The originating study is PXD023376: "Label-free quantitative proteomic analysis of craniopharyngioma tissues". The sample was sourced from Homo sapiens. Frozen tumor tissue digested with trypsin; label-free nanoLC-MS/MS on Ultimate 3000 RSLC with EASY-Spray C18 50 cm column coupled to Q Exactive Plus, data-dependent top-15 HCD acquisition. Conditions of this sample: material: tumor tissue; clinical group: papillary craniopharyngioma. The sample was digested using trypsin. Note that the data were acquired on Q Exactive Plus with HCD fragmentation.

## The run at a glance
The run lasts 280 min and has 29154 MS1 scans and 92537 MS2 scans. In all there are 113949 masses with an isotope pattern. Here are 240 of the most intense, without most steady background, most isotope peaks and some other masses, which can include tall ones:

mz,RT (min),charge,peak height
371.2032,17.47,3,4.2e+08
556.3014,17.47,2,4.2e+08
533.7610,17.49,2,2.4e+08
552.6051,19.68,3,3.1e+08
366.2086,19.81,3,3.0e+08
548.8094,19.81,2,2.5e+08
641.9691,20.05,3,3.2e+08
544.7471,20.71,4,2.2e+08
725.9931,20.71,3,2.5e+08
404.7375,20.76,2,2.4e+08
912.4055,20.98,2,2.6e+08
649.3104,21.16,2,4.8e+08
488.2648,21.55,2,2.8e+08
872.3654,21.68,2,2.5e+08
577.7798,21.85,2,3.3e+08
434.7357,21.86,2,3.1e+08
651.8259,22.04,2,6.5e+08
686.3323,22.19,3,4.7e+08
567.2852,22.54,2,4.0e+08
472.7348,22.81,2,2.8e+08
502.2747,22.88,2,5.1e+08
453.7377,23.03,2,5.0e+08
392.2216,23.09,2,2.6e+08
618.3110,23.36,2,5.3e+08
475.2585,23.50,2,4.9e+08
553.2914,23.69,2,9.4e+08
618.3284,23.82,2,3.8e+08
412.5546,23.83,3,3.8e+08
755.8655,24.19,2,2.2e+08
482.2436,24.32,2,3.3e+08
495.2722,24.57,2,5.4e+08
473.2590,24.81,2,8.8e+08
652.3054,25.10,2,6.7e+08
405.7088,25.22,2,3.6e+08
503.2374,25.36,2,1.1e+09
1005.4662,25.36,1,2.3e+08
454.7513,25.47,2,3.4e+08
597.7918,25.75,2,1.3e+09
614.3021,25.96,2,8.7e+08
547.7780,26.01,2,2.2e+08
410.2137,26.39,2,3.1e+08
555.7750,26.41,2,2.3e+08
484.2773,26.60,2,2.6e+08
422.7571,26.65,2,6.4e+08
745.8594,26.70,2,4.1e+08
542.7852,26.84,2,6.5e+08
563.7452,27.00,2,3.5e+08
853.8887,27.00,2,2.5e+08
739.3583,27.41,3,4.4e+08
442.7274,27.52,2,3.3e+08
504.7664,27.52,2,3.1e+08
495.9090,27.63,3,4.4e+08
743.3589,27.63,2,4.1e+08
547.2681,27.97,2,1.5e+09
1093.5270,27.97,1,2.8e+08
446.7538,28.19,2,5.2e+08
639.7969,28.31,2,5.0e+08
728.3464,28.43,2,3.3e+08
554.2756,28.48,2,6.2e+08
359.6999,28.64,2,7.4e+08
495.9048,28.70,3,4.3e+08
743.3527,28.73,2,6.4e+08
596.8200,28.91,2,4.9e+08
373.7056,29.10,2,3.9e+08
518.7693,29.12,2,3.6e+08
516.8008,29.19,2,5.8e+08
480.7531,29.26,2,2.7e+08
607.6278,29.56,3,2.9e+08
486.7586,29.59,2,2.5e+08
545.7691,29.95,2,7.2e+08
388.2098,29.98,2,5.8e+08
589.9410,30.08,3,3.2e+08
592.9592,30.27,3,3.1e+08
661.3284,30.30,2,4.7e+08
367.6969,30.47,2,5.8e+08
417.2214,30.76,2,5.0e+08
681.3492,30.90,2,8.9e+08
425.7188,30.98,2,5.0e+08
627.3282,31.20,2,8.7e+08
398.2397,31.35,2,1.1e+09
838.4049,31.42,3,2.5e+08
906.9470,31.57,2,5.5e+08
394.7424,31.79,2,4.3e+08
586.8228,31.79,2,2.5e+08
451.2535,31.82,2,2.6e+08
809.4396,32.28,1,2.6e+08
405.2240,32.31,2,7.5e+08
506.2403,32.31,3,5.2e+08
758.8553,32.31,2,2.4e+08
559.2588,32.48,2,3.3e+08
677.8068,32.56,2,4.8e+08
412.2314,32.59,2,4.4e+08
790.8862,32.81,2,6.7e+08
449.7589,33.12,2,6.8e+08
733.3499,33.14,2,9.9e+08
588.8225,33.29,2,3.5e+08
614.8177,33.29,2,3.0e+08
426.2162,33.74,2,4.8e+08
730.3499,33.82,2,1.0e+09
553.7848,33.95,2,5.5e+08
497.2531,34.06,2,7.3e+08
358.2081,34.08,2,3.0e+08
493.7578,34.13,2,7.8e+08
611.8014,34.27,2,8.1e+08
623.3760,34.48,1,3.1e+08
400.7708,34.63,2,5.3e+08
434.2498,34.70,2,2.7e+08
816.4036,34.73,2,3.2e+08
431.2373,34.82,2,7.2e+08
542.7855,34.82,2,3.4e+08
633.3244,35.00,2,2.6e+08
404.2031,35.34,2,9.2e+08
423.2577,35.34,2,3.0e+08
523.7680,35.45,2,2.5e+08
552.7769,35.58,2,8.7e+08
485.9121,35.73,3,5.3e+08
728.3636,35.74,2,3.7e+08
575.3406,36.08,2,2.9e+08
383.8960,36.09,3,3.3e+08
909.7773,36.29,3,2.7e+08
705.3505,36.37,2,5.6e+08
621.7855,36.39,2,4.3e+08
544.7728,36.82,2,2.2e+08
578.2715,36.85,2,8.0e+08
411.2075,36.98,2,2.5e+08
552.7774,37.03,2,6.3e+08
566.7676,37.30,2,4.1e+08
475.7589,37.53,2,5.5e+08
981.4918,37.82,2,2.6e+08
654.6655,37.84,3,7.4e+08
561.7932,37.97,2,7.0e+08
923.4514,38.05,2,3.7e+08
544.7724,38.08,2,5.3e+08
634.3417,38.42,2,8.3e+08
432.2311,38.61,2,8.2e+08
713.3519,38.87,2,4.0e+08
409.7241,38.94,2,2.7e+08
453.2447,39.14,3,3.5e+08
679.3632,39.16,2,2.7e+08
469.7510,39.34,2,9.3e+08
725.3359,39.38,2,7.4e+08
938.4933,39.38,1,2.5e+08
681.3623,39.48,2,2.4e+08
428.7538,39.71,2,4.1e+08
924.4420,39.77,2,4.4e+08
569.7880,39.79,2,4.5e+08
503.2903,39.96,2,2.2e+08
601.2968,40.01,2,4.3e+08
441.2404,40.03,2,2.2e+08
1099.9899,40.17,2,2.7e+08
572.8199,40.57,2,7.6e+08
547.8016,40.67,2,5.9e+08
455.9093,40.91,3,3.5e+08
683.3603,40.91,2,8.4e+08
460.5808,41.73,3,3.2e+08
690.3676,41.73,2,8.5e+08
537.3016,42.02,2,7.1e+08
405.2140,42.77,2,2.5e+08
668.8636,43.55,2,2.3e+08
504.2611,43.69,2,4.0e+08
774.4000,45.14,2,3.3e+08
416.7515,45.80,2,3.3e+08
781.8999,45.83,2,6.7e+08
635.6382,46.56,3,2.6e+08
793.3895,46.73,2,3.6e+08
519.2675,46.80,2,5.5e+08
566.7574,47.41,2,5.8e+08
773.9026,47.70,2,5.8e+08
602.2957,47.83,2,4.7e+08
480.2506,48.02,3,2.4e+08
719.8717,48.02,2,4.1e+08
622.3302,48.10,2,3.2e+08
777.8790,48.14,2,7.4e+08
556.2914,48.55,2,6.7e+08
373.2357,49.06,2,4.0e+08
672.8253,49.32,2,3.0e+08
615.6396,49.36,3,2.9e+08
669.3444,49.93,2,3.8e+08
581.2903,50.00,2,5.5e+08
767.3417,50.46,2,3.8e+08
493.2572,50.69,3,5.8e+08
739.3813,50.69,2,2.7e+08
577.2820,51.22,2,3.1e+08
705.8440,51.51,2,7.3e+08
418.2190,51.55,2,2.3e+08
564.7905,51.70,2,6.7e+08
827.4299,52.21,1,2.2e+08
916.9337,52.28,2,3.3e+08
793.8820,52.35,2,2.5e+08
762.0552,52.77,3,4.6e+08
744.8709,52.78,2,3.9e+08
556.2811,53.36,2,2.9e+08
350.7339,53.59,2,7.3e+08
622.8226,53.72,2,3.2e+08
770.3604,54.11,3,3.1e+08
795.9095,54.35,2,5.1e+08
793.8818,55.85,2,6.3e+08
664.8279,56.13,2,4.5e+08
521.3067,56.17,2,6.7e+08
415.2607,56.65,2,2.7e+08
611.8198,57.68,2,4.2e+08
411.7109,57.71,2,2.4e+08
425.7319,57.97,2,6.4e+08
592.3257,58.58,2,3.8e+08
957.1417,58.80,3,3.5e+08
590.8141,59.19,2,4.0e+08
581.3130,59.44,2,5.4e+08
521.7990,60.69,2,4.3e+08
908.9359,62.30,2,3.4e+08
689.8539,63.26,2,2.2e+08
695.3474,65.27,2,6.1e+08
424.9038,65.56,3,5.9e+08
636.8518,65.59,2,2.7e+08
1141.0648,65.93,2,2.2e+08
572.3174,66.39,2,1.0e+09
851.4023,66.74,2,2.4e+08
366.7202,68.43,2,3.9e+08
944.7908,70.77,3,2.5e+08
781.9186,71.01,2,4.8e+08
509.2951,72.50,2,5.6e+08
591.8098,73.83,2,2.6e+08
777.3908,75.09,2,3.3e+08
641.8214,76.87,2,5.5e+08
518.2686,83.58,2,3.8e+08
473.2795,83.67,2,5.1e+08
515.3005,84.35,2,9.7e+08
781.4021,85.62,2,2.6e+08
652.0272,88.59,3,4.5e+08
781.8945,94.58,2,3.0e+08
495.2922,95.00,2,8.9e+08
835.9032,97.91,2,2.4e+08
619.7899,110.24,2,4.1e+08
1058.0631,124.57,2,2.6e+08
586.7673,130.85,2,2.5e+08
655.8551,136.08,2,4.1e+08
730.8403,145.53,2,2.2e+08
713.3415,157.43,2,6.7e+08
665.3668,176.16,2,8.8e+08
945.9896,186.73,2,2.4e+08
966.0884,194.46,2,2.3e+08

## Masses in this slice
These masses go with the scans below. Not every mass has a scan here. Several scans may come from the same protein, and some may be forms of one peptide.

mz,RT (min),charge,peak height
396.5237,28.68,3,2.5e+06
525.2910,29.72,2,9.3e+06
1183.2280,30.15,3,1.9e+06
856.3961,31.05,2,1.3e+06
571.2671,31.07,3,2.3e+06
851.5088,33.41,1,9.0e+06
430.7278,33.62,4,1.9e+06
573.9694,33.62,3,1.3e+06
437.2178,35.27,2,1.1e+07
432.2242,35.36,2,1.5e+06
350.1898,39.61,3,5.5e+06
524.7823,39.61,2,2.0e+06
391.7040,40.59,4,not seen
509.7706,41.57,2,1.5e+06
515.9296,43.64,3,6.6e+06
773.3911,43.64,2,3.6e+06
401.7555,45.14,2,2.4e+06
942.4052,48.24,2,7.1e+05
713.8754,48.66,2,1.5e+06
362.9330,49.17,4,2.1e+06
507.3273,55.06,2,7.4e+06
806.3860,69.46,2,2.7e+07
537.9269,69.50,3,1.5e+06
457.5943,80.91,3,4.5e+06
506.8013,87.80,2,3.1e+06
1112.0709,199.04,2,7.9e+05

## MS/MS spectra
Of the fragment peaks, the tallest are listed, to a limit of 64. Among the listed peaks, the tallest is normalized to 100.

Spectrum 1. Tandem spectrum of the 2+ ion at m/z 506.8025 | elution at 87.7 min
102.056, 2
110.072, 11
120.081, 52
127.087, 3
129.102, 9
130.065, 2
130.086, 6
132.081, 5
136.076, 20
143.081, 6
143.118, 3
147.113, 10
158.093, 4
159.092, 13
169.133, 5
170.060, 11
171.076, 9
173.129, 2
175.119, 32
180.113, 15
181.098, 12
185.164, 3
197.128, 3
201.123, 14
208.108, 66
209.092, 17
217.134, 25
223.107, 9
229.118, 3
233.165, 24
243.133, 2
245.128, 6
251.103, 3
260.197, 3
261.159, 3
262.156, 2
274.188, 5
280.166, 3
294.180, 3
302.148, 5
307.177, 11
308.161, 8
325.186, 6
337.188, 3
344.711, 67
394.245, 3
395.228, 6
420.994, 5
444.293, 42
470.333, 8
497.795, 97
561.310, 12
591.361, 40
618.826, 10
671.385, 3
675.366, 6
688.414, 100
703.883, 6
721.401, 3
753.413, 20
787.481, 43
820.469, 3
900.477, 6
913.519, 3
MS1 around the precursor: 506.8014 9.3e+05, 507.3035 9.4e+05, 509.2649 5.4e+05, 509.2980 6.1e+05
First choice: QPVPFGLVR - 0.99
Source protein: NADPH:adrenodoxin oxidoreductase, mitochondrial (FDXR, P22570)
Peak assignments:
120.081: imm(F)
158.093: y1-NH3
169.133: internal PV-CO
175.119: y1
197.128: internal PV
208.108: b2-H2O
209.092: b2-NH3
217.134: internal PF-CO
245.128: internal PF
274.188: y2
294.180: internal PVP
302.148: internal PFG
307.177: b3-H2O
308.161: b3-NH3
325.186: b3
344.711: y6^2
394.245: y7^2
444.293: y4
497.795: precursor-H2O^2
591.361: y5
671.385: y6-NH3
688.414: y6
721.401: b7-H2O
787.481: y7
820.469: b8-H2O

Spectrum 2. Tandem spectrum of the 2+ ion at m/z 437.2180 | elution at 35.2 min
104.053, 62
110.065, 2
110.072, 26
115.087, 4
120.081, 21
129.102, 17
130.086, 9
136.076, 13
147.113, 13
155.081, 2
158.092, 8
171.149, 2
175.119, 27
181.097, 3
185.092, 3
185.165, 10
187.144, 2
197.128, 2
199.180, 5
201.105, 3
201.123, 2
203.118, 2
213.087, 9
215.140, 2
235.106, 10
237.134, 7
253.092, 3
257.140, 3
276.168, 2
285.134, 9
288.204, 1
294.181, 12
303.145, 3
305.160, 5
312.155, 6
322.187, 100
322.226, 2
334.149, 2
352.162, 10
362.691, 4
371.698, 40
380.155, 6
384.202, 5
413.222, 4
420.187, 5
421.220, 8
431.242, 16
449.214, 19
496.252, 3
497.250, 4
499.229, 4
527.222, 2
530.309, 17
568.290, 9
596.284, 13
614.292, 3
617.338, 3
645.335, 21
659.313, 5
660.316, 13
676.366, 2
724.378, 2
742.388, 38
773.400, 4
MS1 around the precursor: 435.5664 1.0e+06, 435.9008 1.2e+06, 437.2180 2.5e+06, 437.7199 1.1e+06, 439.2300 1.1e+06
First choice: MPDVHFK - 0.99
Source protein: Neuroblast differentiation-associated protein AHNAK (AHNAK, Q09666)
Peak assignments:
104.053: imm(M)
110.072: imm(H)
120.081: imm(F)
129.102: y1-H2O
130.086: y1-NH3
147.113: y1
185.092: internal PD-CO
201.105: a2
213.087: internal PD
237.134: internal VH
257.140: internal HF-CO
276.168: y2-H2O
285.134: internal HF
294.181: y2
312.155: internal PDV
352.162: internal DVH
362.691: y6-H2O^2
371.698: y6^2
384.202: internal VHF
431.242: y3
449.214: internal PDVH
499.229: internal DVHF
530.309: y4
596.284: internal PDVHF
645.335: y5
724.378: y6-H2O
742.388: y6

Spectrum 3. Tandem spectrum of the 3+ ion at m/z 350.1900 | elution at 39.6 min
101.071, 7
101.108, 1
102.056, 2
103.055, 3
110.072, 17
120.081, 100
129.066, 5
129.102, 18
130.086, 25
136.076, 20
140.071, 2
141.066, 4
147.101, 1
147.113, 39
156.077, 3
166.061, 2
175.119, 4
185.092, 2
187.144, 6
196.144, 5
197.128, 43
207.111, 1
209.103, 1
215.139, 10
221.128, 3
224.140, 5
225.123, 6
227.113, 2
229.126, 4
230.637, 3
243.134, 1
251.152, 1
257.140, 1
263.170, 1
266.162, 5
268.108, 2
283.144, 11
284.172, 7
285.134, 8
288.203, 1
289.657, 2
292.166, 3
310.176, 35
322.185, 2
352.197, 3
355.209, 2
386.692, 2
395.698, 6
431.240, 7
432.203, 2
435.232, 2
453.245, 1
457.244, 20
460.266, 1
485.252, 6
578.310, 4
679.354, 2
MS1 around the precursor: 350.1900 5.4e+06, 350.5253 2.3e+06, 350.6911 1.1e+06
First choice: QLQTFFHK - 0.95
Source protein: Acyl-coenzyme A thioesterase 1 (ACOT1, Q86TX2) (or a close relative)
Peak assignments:
101.071: a1
101.108: imm(K)
110.072: imm(H)
120.081: imm(F)
129.102: y1-H2O
130.086: y1-NH3
147.113: y1
224.140: b2-H2O
225.123: b2-NH3
257.140: internal FH-CO
266.162: y2-H2O
284.172: y2
285.134: internal FH
289.657: y4^2
352.197: b3-H2O
395.698: y6-NH3^2
431.240: y3
432.203: internal FFH
453.245: b4-H2O
578.310: y4
679.354: y5

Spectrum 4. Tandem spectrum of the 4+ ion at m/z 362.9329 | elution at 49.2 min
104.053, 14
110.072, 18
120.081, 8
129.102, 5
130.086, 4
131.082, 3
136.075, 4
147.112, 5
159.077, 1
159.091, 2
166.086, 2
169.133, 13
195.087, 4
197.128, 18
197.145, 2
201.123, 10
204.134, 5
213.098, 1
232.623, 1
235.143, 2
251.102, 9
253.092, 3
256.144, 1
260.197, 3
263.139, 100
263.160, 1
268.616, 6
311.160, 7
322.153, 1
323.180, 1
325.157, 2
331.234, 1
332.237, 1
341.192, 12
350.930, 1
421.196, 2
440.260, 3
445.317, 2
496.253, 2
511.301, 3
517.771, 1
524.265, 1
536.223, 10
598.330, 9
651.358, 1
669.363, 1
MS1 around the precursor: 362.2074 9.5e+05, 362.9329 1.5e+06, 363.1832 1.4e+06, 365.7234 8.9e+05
First choice: MPWHDIASAVHGK - 0.99
Source protein: Phospholipase D1 (PLD1, Q13393)
Peak assignments:
104.053: imm(M)
110.072: imm(H)
129.102: y1-H2O
130.086: y1-NH3
147.112: y1
159.091: imm(W)
204.134: y2
323.180: y3-H2O
341.192: y3
421.196: internal PWH
440.260: y4
511.301: y5
517.771: y10^2
536.223: internal PWHD
598.330: y6
651.358: y7-H2O
669.363: y7

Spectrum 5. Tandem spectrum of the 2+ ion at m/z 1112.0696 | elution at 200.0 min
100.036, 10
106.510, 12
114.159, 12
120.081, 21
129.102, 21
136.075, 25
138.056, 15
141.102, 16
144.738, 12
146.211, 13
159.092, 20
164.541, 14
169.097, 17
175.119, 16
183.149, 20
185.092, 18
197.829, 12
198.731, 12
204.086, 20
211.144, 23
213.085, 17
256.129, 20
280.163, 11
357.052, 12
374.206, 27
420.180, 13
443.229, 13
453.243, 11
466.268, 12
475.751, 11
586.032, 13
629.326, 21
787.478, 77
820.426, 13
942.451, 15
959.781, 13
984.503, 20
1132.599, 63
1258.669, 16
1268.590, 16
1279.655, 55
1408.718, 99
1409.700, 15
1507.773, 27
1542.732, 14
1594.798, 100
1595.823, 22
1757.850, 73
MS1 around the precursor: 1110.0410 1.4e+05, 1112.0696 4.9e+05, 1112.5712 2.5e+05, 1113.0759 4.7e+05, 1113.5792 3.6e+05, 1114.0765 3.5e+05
First choice: APSPLYSVEFSEEPFGVIVR - 0.99
Source protein: Lysosomal alpha-glucosidase (GAA, P10253)
Peak assignments:
120.081: imm(F)
136.075: imm(Y)
141.102: a2
169.097: b2
175.119: y1
183.149: internal PL-CO
185.092: internal PS
211.144: internal PL
256.129: b3
374.206: internal PLY
466.268: b5
629.326: b6
787.478: y7
984.503: y17^2
1132.599: y10
1279.655: y11
1408.718: y12
1507.773: y13
1594.798: y14
1757.850: y15

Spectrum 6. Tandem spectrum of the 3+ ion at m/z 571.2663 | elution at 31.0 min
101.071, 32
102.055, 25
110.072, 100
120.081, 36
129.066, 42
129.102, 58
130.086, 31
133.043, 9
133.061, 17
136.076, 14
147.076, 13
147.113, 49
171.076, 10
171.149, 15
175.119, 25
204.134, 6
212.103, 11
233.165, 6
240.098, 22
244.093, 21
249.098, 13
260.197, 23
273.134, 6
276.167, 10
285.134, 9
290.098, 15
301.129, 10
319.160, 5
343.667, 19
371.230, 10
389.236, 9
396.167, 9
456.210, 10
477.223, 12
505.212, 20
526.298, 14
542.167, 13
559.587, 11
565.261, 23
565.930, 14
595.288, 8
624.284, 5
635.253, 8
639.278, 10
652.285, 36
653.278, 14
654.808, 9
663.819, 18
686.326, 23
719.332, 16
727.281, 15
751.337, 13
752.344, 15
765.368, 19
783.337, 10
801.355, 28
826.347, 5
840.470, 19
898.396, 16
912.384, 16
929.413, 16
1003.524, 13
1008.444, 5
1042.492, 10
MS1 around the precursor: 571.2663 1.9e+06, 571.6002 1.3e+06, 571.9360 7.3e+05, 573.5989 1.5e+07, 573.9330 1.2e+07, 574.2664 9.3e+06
First choice: EQQHFLQDC(+57.02)HELK - 0.99
Source protein: Spectrin beta chain, non-erythrocytic 2 (SPTBN2, O15020)
Peak assignments:
101.071: imm(Q)
102.055: a1
110.072: imm(H)
120.081: imm(F)
129.102: y1-H2O
130.086: y1-NH3
133.043: imm(C(cam))
147.113: y1
240.098: b2-H2O
244.093: internal QD
260.197: y2
285.134: internal HF
343.667: y5^2
371.230: y3-H2O
389.236: y3
456.210: y7-H2O^2
505.212: b4-H2O
526.298: y4
542.167: internal DC(+57.02)HE
565.261: precursor-H2O^3
595.288: y9^2
652.285: b5-H2O
654.808: y10-H2O^2
663.819: y10^2
686.326: y5
719.332: y11-NH3^2
765.368: b6-H2O
783.337: b12^2
801.355: y6
912.384: y7-NH3
929.413: y7
1008.444: b8-H2O
1042.492: y8

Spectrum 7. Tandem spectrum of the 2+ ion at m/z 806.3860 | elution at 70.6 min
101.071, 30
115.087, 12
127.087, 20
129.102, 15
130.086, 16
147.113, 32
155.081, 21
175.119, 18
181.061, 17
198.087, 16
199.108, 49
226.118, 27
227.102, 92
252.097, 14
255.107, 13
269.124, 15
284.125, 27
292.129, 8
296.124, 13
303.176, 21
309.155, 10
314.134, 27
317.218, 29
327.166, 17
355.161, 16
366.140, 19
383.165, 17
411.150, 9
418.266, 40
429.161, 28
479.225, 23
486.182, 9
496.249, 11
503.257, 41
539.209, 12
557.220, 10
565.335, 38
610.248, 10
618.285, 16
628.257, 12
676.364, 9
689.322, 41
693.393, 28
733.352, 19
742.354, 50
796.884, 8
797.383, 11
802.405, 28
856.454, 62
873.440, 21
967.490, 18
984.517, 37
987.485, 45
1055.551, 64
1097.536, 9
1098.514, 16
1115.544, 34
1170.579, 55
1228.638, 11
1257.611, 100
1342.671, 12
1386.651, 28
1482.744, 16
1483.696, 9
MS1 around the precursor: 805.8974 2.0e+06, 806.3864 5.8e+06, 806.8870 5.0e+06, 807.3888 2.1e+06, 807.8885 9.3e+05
First choice: AGPESDAQYQFTGIK - 0.99
Source protein: ATP synthase F(0) complex subunit k, mitochondrial (ATP5MK, Q96IX5)
Peak assignments:
101.071: a2
127.087: internal GP-CO
129.102: y1-H2O
130.086: y1-NH3
147.113: y1
155.081: internal GP
199.108: internal PE-CO
226.118: b3
227.102: internal PE
284.125: internal GPE
292.129: internal QY
296.124: internal PES-H2O
314.134: internal PES
317.218: y3
327.166: a4
355.161: b4
418.266: y4
429.161: internal PESD
539.209: b6-H2O
557.220: b6
565.335: y5
610.248: b7-H2O
628.257: b7
676.364: y6-NH3
693.393: y6
733.352: y13-H2O^2
742.354: y13^2
797.383: precursor-H2O^2
856.454: y7
967.490: y8-NH3
984.517: y8
1055.551: y9
1170.579: y10
1257.611: y11
1386.651: y12
1483.696: y13

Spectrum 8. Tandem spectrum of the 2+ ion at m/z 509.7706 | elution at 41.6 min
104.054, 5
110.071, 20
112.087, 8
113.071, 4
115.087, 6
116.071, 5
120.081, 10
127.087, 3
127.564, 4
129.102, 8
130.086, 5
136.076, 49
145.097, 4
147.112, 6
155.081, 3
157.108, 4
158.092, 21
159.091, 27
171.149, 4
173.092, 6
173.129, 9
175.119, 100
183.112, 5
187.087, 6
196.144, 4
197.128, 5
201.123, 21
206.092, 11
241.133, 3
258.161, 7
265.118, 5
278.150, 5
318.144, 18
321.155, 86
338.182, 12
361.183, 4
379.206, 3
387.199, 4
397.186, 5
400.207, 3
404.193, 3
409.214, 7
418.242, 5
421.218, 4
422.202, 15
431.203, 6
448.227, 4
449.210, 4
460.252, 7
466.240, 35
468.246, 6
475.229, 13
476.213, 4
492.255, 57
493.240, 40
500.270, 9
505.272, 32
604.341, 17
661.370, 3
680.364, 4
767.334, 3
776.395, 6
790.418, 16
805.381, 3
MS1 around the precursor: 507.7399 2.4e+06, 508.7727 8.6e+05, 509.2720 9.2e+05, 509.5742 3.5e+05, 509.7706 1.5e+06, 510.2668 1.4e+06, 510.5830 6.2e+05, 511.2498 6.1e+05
First choice: EVWVSTAAR - 0.99
Source protein: Phospholipase D1 (PLD1, Q13393)
Peak assignments:
112.087: imm(R-NH3)
157.108: y1-H2O
158.092: y1-NH3
159.091: imm(W)
175.119: y1
201.123: a2
387.199: a3
397.186: b3-H2O
418.242: y4
505.272: y5
604.341: y6
790.418: y7

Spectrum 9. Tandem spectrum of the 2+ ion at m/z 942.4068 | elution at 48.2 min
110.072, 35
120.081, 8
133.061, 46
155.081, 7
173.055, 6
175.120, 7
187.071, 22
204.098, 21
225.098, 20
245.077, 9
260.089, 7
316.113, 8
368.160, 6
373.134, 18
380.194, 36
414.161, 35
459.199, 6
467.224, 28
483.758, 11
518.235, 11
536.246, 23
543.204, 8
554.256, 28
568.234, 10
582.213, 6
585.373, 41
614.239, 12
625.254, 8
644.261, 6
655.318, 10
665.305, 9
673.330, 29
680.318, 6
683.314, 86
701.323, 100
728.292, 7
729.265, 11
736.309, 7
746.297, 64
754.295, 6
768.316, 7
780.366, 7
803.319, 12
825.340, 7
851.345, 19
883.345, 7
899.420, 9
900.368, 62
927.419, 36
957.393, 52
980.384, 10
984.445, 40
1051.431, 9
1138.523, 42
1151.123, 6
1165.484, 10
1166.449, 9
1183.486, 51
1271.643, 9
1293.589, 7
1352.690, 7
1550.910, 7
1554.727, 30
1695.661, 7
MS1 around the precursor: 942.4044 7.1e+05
First choice: LEHSSFPEGPGPGSGDEAN - 0.99
Source protein: Spectrin beta chain, non-erythrocytic 2 (SPTBN2, O15020)
Peak assignments:
110.072: imm(H)
120.081: imm(F)
133.061: y1
155.081: internal GP
173.055: internal GD
187.071: y2-NH3
204.098: y2
225.098: internal HS
245.077: internal DE
260.089: internal SGD
316.113: y3-NH3
373.134: internal GDEA
380.194: b3
414.161: internal PGSGD
459.199: internal HSSF
467.224: b4
536.246: b5-H2O
543.204: internal PGSGDE
554.256: b5
673.330: a6
683.314: b6-H2O
701.323: b6
728.292: y8-H2O
729.265: y8-NH3
746.297: y8
780.366: b7-H2O
803.319: y9
883.345: y10-NH3
900.368: y10
927.419: b8
957.393: y11
984.445: b9
1138.523: b11
1165.484: y13-H2O
1166.449: y13-NH3
1183.486: y13

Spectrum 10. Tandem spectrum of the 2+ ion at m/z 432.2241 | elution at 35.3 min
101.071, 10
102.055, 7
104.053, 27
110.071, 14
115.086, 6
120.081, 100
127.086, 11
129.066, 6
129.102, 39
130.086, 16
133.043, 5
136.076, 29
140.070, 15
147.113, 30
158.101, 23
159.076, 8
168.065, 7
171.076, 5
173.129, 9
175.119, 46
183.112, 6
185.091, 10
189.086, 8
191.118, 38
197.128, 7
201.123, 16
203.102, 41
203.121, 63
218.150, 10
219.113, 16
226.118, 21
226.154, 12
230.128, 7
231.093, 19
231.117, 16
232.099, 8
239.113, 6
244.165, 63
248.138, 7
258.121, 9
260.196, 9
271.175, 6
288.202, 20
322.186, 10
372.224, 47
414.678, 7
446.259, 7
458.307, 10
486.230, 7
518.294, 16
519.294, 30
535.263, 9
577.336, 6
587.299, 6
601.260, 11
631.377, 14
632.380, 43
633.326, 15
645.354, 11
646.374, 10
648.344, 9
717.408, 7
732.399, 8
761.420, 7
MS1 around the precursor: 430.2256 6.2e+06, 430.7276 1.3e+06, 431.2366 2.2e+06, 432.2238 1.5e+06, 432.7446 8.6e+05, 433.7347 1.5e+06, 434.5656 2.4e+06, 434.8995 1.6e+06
First choice: MVNFPQK - 0.98
Source protein: Protein YIPF3 (YIPF3, Q9GZM5)
Peak assignments:
101.071: imm(Q)
104.053: imm(M)
120.081: imm(F)
129.102: y1-H2O
130.086: y1-NH3
147.113: y1
203.121: a2
231.117: b2
372.224: y3
519.294: y4
633.326: y5
732.399: y6

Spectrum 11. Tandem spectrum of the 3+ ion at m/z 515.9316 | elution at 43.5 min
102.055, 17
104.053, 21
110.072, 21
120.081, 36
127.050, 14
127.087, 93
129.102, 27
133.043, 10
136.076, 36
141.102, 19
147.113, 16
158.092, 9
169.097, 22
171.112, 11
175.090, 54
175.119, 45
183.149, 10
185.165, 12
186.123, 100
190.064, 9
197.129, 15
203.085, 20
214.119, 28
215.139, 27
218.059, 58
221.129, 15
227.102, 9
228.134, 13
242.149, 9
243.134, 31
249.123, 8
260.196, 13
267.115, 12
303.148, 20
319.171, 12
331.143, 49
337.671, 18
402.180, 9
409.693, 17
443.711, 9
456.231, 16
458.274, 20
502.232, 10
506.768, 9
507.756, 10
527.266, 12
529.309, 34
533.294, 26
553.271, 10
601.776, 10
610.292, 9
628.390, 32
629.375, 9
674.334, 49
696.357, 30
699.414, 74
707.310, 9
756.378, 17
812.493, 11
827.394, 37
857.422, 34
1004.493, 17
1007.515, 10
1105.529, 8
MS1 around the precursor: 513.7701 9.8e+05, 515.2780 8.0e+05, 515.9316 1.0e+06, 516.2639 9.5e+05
First choice: NVINTFTQTAHSGR - 0.99
Source protein: NADPH:adrenodoxin oxidoreductase, mitochondrial (FDXR, P22570)
Peak assignments:
110.072: imm(H)
120.081: imm(F)
158.092: y1-NH3
175.119: y1
186.123: a2
214.119: b2
319.171: y3
456.231: y4
527.266: y5
553.271: y10^2
601.776: y11-NH3^2
610.292: y11^2
756.378: y7
857.422: y8
1004.493: y9
1105.529: y10

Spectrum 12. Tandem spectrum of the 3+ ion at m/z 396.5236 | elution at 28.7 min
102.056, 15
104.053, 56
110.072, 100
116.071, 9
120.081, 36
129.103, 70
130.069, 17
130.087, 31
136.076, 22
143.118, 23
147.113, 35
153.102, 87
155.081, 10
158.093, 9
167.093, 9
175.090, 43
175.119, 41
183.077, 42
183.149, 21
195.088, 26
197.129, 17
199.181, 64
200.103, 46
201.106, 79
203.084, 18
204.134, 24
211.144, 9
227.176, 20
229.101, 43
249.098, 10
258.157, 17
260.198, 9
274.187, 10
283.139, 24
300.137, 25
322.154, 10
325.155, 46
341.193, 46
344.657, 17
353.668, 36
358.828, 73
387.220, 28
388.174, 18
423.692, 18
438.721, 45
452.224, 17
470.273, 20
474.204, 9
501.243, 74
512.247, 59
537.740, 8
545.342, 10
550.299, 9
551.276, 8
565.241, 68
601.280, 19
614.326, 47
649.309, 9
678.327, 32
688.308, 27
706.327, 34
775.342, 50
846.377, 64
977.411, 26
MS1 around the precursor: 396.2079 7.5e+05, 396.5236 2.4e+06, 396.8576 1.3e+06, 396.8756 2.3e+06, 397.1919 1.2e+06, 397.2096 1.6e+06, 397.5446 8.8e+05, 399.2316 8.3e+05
First choice: LPMASSMEHGK - 0.99
Source protein: Spectrin beta chain, non-erythrocytic 2 (SPTBN2, O15020)
Peak assignments:
102.056: imm(E)
104.053: imm(M)
110.072: imm(H)
129.103: y1-H2O
130.087: y1-NH3
147.113: y1
183.149: a2
204.134: y2
211.144: b2
300.137: internal PMA
341.193: y3
344.657: y6^2
358.828: y10^3
388.174: y7^2
423.692: y8^2
452.224: y4-H2O
474.204: internal PMASS
537.740: y10^2
601.280: y5
688.308: y6
775.342: y7
846.377: y8
977.411: y9

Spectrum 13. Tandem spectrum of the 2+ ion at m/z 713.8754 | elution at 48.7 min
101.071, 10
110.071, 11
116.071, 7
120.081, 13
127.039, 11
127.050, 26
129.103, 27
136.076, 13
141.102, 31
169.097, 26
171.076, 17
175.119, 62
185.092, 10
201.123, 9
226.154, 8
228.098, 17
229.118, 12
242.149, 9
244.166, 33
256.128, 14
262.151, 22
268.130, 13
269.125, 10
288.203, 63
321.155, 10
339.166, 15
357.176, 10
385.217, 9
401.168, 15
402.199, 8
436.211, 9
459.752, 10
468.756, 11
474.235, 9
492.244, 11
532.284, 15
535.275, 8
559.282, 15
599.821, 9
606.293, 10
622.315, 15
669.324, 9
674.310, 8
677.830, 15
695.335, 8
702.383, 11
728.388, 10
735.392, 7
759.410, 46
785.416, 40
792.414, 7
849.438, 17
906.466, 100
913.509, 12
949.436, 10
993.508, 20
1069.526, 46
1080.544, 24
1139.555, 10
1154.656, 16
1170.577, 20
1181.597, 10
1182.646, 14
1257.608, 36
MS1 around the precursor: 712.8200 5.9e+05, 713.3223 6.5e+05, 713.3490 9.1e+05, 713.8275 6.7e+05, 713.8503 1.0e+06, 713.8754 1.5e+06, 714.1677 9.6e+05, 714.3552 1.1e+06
First choice: VEGDLKGPEVDIR - 0.90
Source protein: Neuroblast differentiation-associated protein AHNAK (AHNAK, Q09666)
Peak assignments:
175.119: y1
201.123: a2
229.118: b2
268.130: b3-H2O
288.203: y2
385.217: y3-H2O
401.168: b4
599.821: y11^2
728.388: y6
785.416: y7
913.509: y8
1139.555: b11

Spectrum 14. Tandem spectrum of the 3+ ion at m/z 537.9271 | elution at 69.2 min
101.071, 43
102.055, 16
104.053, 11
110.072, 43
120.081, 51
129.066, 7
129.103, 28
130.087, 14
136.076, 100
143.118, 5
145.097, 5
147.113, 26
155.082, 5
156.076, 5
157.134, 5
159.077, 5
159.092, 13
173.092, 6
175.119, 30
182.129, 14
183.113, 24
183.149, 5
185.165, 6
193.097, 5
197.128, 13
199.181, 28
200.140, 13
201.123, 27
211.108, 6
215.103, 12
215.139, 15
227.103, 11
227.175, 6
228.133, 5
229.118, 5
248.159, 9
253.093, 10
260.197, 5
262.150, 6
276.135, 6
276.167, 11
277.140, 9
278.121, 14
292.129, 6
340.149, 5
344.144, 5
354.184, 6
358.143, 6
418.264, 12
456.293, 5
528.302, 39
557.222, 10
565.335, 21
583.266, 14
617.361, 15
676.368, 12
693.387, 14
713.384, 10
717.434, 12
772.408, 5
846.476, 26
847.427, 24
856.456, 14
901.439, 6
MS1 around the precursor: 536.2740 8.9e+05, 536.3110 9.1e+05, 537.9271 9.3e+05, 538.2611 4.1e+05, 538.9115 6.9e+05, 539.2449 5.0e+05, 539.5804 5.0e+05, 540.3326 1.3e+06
Same neutral mass as scan 7, at another charge. Shared peaks include that scan's b6, y1, y4, y5, y6 and y7.
First choice: AGPESDAQYQFTGIK - 0.99
Source protein: ATP synthase F(0) complex subunit k, mitochondrial (ATP5MK, Q96IX5)
Peak assignments:
101.071: a2
102.055: imm(E)
120.081: imm(F)
129.066: b2
129.103: y1-H2O
130.087: y1-NH3
136.076: imm(Y)
147.113: y1
201.123: y4-NH3^2
260.197: y2
418.264: y4
557.222: b6
565.335: y5
676.368: y6-NH3
693.387: y6
856.456: y7

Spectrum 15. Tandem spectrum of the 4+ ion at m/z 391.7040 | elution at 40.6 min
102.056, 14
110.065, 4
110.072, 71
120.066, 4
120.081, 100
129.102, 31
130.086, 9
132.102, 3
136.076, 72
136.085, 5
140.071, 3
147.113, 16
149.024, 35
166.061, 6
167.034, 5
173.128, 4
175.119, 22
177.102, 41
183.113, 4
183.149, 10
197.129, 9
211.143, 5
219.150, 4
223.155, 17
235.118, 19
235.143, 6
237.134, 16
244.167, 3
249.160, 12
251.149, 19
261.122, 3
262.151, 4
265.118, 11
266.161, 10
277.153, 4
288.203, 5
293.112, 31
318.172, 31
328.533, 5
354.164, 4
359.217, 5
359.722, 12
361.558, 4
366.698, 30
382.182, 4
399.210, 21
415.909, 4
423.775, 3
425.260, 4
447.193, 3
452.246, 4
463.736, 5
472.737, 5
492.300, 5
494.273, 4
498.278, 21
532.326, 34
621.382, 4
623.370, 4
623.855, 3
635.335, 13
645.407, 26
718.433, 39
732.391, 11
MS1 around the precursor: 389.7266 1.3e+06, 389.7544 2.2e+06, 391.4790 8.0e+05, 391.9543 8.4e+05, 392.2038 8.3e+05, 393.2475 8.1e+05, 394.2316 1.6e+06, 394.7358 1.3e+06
First choice: YEVPLETPHVHSR - 0.99
Source protein: Lysosomal alpha-glucosidase (GAA, P10253)
Peak assignments:
102.056: imm(E)
110.072: imm(H)
136.076: imm(Y)
175.119: y1
262.151: y2
265.118: a2
293.112: b2
318.172: y5^2
366.698: y6^2
382.182: y3-NH3
399.210: y3
472.737: y8-H2O^2
498.278: y4
635.335: y5
732.391: y6

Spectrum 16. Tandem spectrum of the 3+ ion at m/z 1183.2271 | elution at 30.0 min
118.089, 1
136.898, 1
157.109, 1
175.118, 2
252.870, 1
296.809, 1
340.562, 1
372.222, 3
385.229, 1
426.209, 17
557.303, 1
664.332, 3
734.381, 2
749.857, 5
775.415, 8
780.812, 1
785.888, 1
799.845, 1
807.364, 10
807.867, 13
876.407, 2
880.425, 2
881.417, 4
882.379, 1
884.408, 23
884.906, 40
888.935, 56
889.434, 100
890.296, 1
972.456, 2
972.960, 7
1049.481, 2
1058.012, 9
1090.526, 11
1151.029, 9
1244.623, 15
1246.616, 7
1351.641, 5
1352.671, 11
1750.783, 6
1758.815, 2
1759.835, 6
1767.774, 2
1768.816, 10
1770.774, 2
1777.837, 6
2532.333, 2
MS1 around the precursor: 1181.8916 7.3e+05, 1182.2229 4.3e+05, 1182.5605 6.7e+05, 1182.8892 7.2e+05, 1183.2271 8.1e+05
First choice: no peptide assigned

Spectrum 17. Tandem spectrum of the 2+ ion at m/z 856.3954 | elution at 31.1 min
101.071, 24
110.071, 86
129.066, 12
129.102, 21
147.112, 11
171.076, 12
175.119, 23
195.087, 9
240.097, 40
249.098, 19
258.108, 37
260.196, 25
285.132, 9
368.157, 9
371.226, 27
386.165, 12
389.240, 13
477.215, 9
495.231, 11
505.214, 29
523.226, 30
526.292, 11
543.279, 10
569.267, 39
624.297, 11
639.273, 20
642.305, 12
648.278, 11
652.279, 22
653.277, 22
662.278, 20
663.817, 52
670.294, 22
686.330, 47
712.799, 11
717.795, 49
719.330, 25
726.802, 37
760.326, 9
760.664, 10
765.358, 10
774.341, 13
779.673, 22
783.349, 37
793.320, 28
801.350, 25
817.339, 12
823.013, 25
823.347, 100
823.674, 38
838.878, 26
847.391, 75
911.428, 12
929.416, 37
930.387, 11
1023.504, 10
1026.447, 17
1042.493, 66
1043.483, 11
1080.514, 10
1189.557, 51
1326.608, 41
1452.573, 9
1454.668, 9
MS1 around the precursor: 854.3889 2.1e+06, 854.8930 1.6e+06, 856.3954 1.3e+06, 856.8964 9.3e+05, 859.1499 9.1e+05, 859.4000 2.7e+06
Same neutral mass as scan 6, in a different charge state and at about the same time. The peaks in common include scan 6's y2, y3, y4, y5, y6, y7, y8 and y10^2.
First choice: EQQHFLQDC(+57.02)HELK - 0.99
Source protein: Spectrin beta chain, non-erythrocytic 2 (SPTBN2, O15020)
Peak assignments:
101.071: imm(Q)
110.071: imm(H)
129.102: y1-H2O
147.112: y1
240.097: b2-H2O
258.108: b2
260.196: y2
285.132: internal HF
368.157: b3-H2O
371.226: y3-H2O
386.165: b3
389.240: y3
495.231: a4
505.214: b4-H2O
523.226: b4
526.292: y4
652.279: b5-H2O
653.277: b5-NH3
662.278: b10^2
663.817: y10^2
670.294: b5
686.330: y5
717.795: b11-H2O^2
719.330: y11-NH3^2
726.802: b11^2
765.358: b6-H2O
774.341: b12-H2O^2
783.349: b12^2
801.350: y6
847.391: precursor-H2O^2
911.428: b7
929.416: y7
1026.447: b8
1042.493: y8
1189.557: y9
1326.608: y10
1452.573: b11
1454.668: y11

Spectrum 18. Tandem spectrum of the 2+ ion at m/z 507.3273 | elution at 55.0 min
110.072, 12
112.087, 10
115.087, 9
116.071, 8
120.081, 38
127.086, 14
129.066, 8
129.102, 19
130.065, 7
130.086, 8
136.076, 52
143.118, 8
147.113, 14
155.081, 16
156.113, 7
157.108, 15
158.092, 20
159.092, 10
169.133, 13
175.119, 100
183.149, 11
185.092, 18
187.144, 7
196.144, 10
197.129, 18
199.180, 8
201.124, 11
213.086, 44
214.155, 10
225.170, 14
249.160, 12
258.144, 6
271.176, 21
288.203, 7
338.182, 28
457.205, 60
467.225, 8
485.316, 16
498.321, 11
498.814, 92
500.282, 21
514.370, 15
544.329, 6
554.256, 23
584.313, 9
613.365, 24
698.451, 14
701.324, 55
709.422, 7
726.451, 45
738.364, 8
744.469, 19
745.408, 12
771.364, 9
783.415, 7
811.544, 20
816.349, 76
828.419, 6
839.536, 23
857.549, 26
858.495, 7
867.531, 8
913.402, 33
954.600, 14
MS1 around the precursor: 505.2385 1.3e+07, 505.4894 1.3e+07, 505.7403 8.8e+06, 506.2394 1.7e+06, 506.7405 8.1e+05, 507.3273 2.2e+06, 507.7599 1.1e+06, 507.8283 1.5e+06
First choice: RLTELLLR - 0.99
Source protein: NADPH:adrenodoxin oxidoreductase, mitochondrial (FDXR, P22570)
Peak assignments:
112.087: imm(R-NH3)
157.108: y1-H2O
158.092: y1-NH3
175.119: y1
271.176: y2-NH3
288.203: y2
498.321: precursor-H2O^2
498.814: precursor-NH3^2
500.282: b4
514.370: y4
613.365: b5
698.451: a6
709.422: b6-NH3
726.451: b6
811.544: a7
839.536: b7
857.549: y7

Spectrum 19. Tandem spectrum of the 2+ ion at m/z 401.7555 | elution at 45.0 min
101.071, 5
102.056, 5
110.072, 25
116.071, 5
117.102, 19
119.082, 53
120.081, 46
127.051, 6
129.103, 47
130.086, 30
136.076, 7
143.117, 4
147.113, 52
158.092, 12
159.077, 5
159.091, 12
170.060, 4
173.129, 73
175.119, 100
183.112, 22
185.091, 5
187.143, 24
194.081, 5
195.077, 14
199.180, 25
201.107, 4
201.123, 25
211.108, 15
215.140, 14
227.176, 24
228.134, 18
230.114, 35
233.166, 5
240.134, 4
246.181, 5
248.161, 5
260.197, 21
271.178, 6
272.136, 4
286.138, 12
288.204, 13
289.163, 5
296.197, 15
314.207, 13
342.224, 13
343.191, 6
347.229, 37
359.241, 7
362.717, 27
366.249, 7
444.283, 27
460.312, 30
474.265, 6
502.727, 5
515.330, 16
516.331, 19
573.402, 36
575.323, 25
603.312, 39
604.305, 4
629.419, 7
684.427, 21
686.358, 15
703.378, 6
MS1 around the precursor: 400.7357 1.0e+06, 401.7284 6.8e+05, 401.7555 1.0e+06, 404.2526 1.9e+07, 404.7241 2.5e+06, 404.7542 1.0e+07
First choice: TQILSIK - 0.99
Source protein: Interleukin-1 receptor accessory protein (IL1RAP, Q9NPH3)
Peak assignments:
101.071: imm(Q)
129.103: y1-H2O
130.086: y1-NH3
147.113: y1
230.114: b2
260.197: y2
296.197: internal ILS-H2O
314.207: internal ILS
342.224: y6-H2O^2
347.229: y3
460.312: y4
573.402: y5
684.427: y6-NH3

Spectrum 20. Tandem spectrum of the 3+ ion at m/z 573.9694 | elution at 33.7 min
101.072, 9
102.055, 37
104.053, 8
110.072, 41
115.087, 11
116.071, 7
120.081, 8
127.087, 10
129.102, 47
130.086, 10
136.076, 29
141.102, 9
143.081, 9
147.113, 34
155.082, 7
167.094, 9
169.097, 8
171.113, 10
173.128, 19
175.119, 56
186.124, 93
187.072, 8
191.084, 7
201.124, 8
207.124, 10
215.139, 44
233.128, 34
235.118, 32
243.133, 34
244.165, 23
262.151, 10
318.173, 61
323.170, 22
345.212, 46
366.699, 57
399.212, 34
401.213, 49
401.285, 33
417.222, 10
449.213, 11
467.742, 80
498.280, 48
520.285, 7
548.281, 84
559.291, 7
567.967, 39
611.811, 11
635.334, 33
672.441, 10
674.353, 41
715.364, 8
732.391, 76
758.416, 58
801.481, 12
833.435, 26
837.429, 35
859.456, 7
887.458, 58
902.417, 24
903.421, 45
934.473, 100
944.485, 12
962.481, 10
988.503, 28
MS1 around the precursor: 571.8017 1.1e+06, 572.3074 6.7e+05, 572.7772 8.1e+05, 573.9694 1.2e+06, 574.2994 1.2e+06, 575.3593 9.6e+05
Compared with scan 15, this peptide measures about 156.10 Da heavier. The peaks in common include scan 15's y1, y2, y3, y4, y5, y5^2, y6 and y6^2. Shifted by that mass: that scan's b2 to 449.213 (b3 here).
First choice: RYEVPLETPHVHSR - 0.99
Source protein: Lysosomal alpha-glucosidase (GAA, P10253)
Peak assignments:
102.055: imm(E)
110.072: imm(H)
136.076: imm(Y)
175.119: y1
207.124: internal PH-CO
215.139: internal LE-CO
235.118: internal PH
243.133: internal LE
262.151: y2
318.173: y5^2
323.170: b5^2
366.699: y6^2
399.212: y3
417.222: y7^2
449.213: b3
498.280: y4
520.285: a4
548.281: b4
567.967: precursor-H2O^3
611.811: b10^2
635.334: y5
715.364: y6-NH3
732.391: y6
758.416: b6
833.435: y7
887.458: b7
944.485: y8-H2O
962.481: y8
988.503: b8

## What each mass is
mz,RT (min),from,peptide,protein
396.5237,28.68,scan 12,LPMASSMEHGK,SPTBN2
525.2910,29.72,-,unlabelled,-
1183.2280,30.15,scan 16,unlabelled,-
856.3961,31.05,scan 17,EQQHFLQDC(+57.02)HELK,SPTBN2
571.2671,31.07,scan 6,EQQHFLQDC(+57.02)HELK,SPTBN2
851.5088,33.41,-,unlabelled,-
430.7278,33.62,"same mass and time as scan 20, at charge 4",RYEVPLETPHVHSR,GAA
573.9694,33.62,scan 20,RYEVPLETPHVHSR,GAA
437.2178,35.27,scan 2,MPDVHFK,AHNAK
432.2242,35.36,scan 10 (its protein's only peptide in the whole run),MVNFPQK,YIPF3 (rests on one peptide)
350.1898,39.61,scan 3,QLQTFFHK,ACOT1 (or a close relative)
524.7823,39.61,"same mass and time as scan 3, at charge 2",QLQTFFHK,ACOT1 (or a close relative)
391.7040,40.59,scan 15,YEVPLETPHVHSR,GAA
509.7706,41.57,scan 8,EVWVSTAAR,PLD1
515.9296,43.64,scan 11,NVINTFTQTAHSGR,FDXR
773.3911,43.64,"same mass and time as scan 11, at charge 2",NVINTFTQTAHSGR,FDXR
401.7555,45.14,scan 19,TQILSIK,IL1RAP
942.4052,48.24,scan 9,LEHSSFPEGPGPGSGDEAN,SPTBN2
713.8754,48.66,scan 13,VEGDLKGPEVDIR,AHNAK
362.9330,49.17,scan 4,MPWHDIASAVHGK,PLD1
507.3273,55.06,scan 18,RLTELLLR,FDXR
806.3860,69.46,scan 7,AGPESDAQYQFTGIK,ATP5MK
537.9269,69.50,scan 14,AGPESDAQYQFTGIK,ATP5MK
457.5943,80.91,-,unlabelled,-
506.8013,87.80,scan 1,QPVPFGLVR,FDXR
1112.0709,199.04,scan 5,APSPLYSVEFSEEPFGVIVR,GAA

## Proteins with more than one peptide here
- Scans 1, 11 and 18: 3 peptides of NADPH:adrenodoxin oxidoreductase, mitochondrial (FDXR, P22570). These scans cover residues 71-79, 91-104 and 275-282 of its 491 residues.
- Scans 2 and 13: 2 peptides of Neuroblast differentiation-associated protein AHNAK (AHNAK, Q09666). These scans cover residues 2988-3000 and 4509-4515 of its 5890 residues.
- Scans 4 and 8: 2 peptides of Phospholipase D1 (PLD1, Q13393). These scans cover residues 676-688 and 985-993 of its 1074 residues.
- Scans 5, 15 and 20: 3 peptides of Lysosomal alpha-glucosidase (GAA, P10253). These scans cover residues 190-223 of its 952 residues.
- Scans 6, 9, 12 and 17: 3 peptides of Spectrin beta chain, non-erythrocytic 2 (SPTBN2, O15020). These scans cover residues 1279-1291, 1508-1518 and 2158-2176 of its 2390 residues.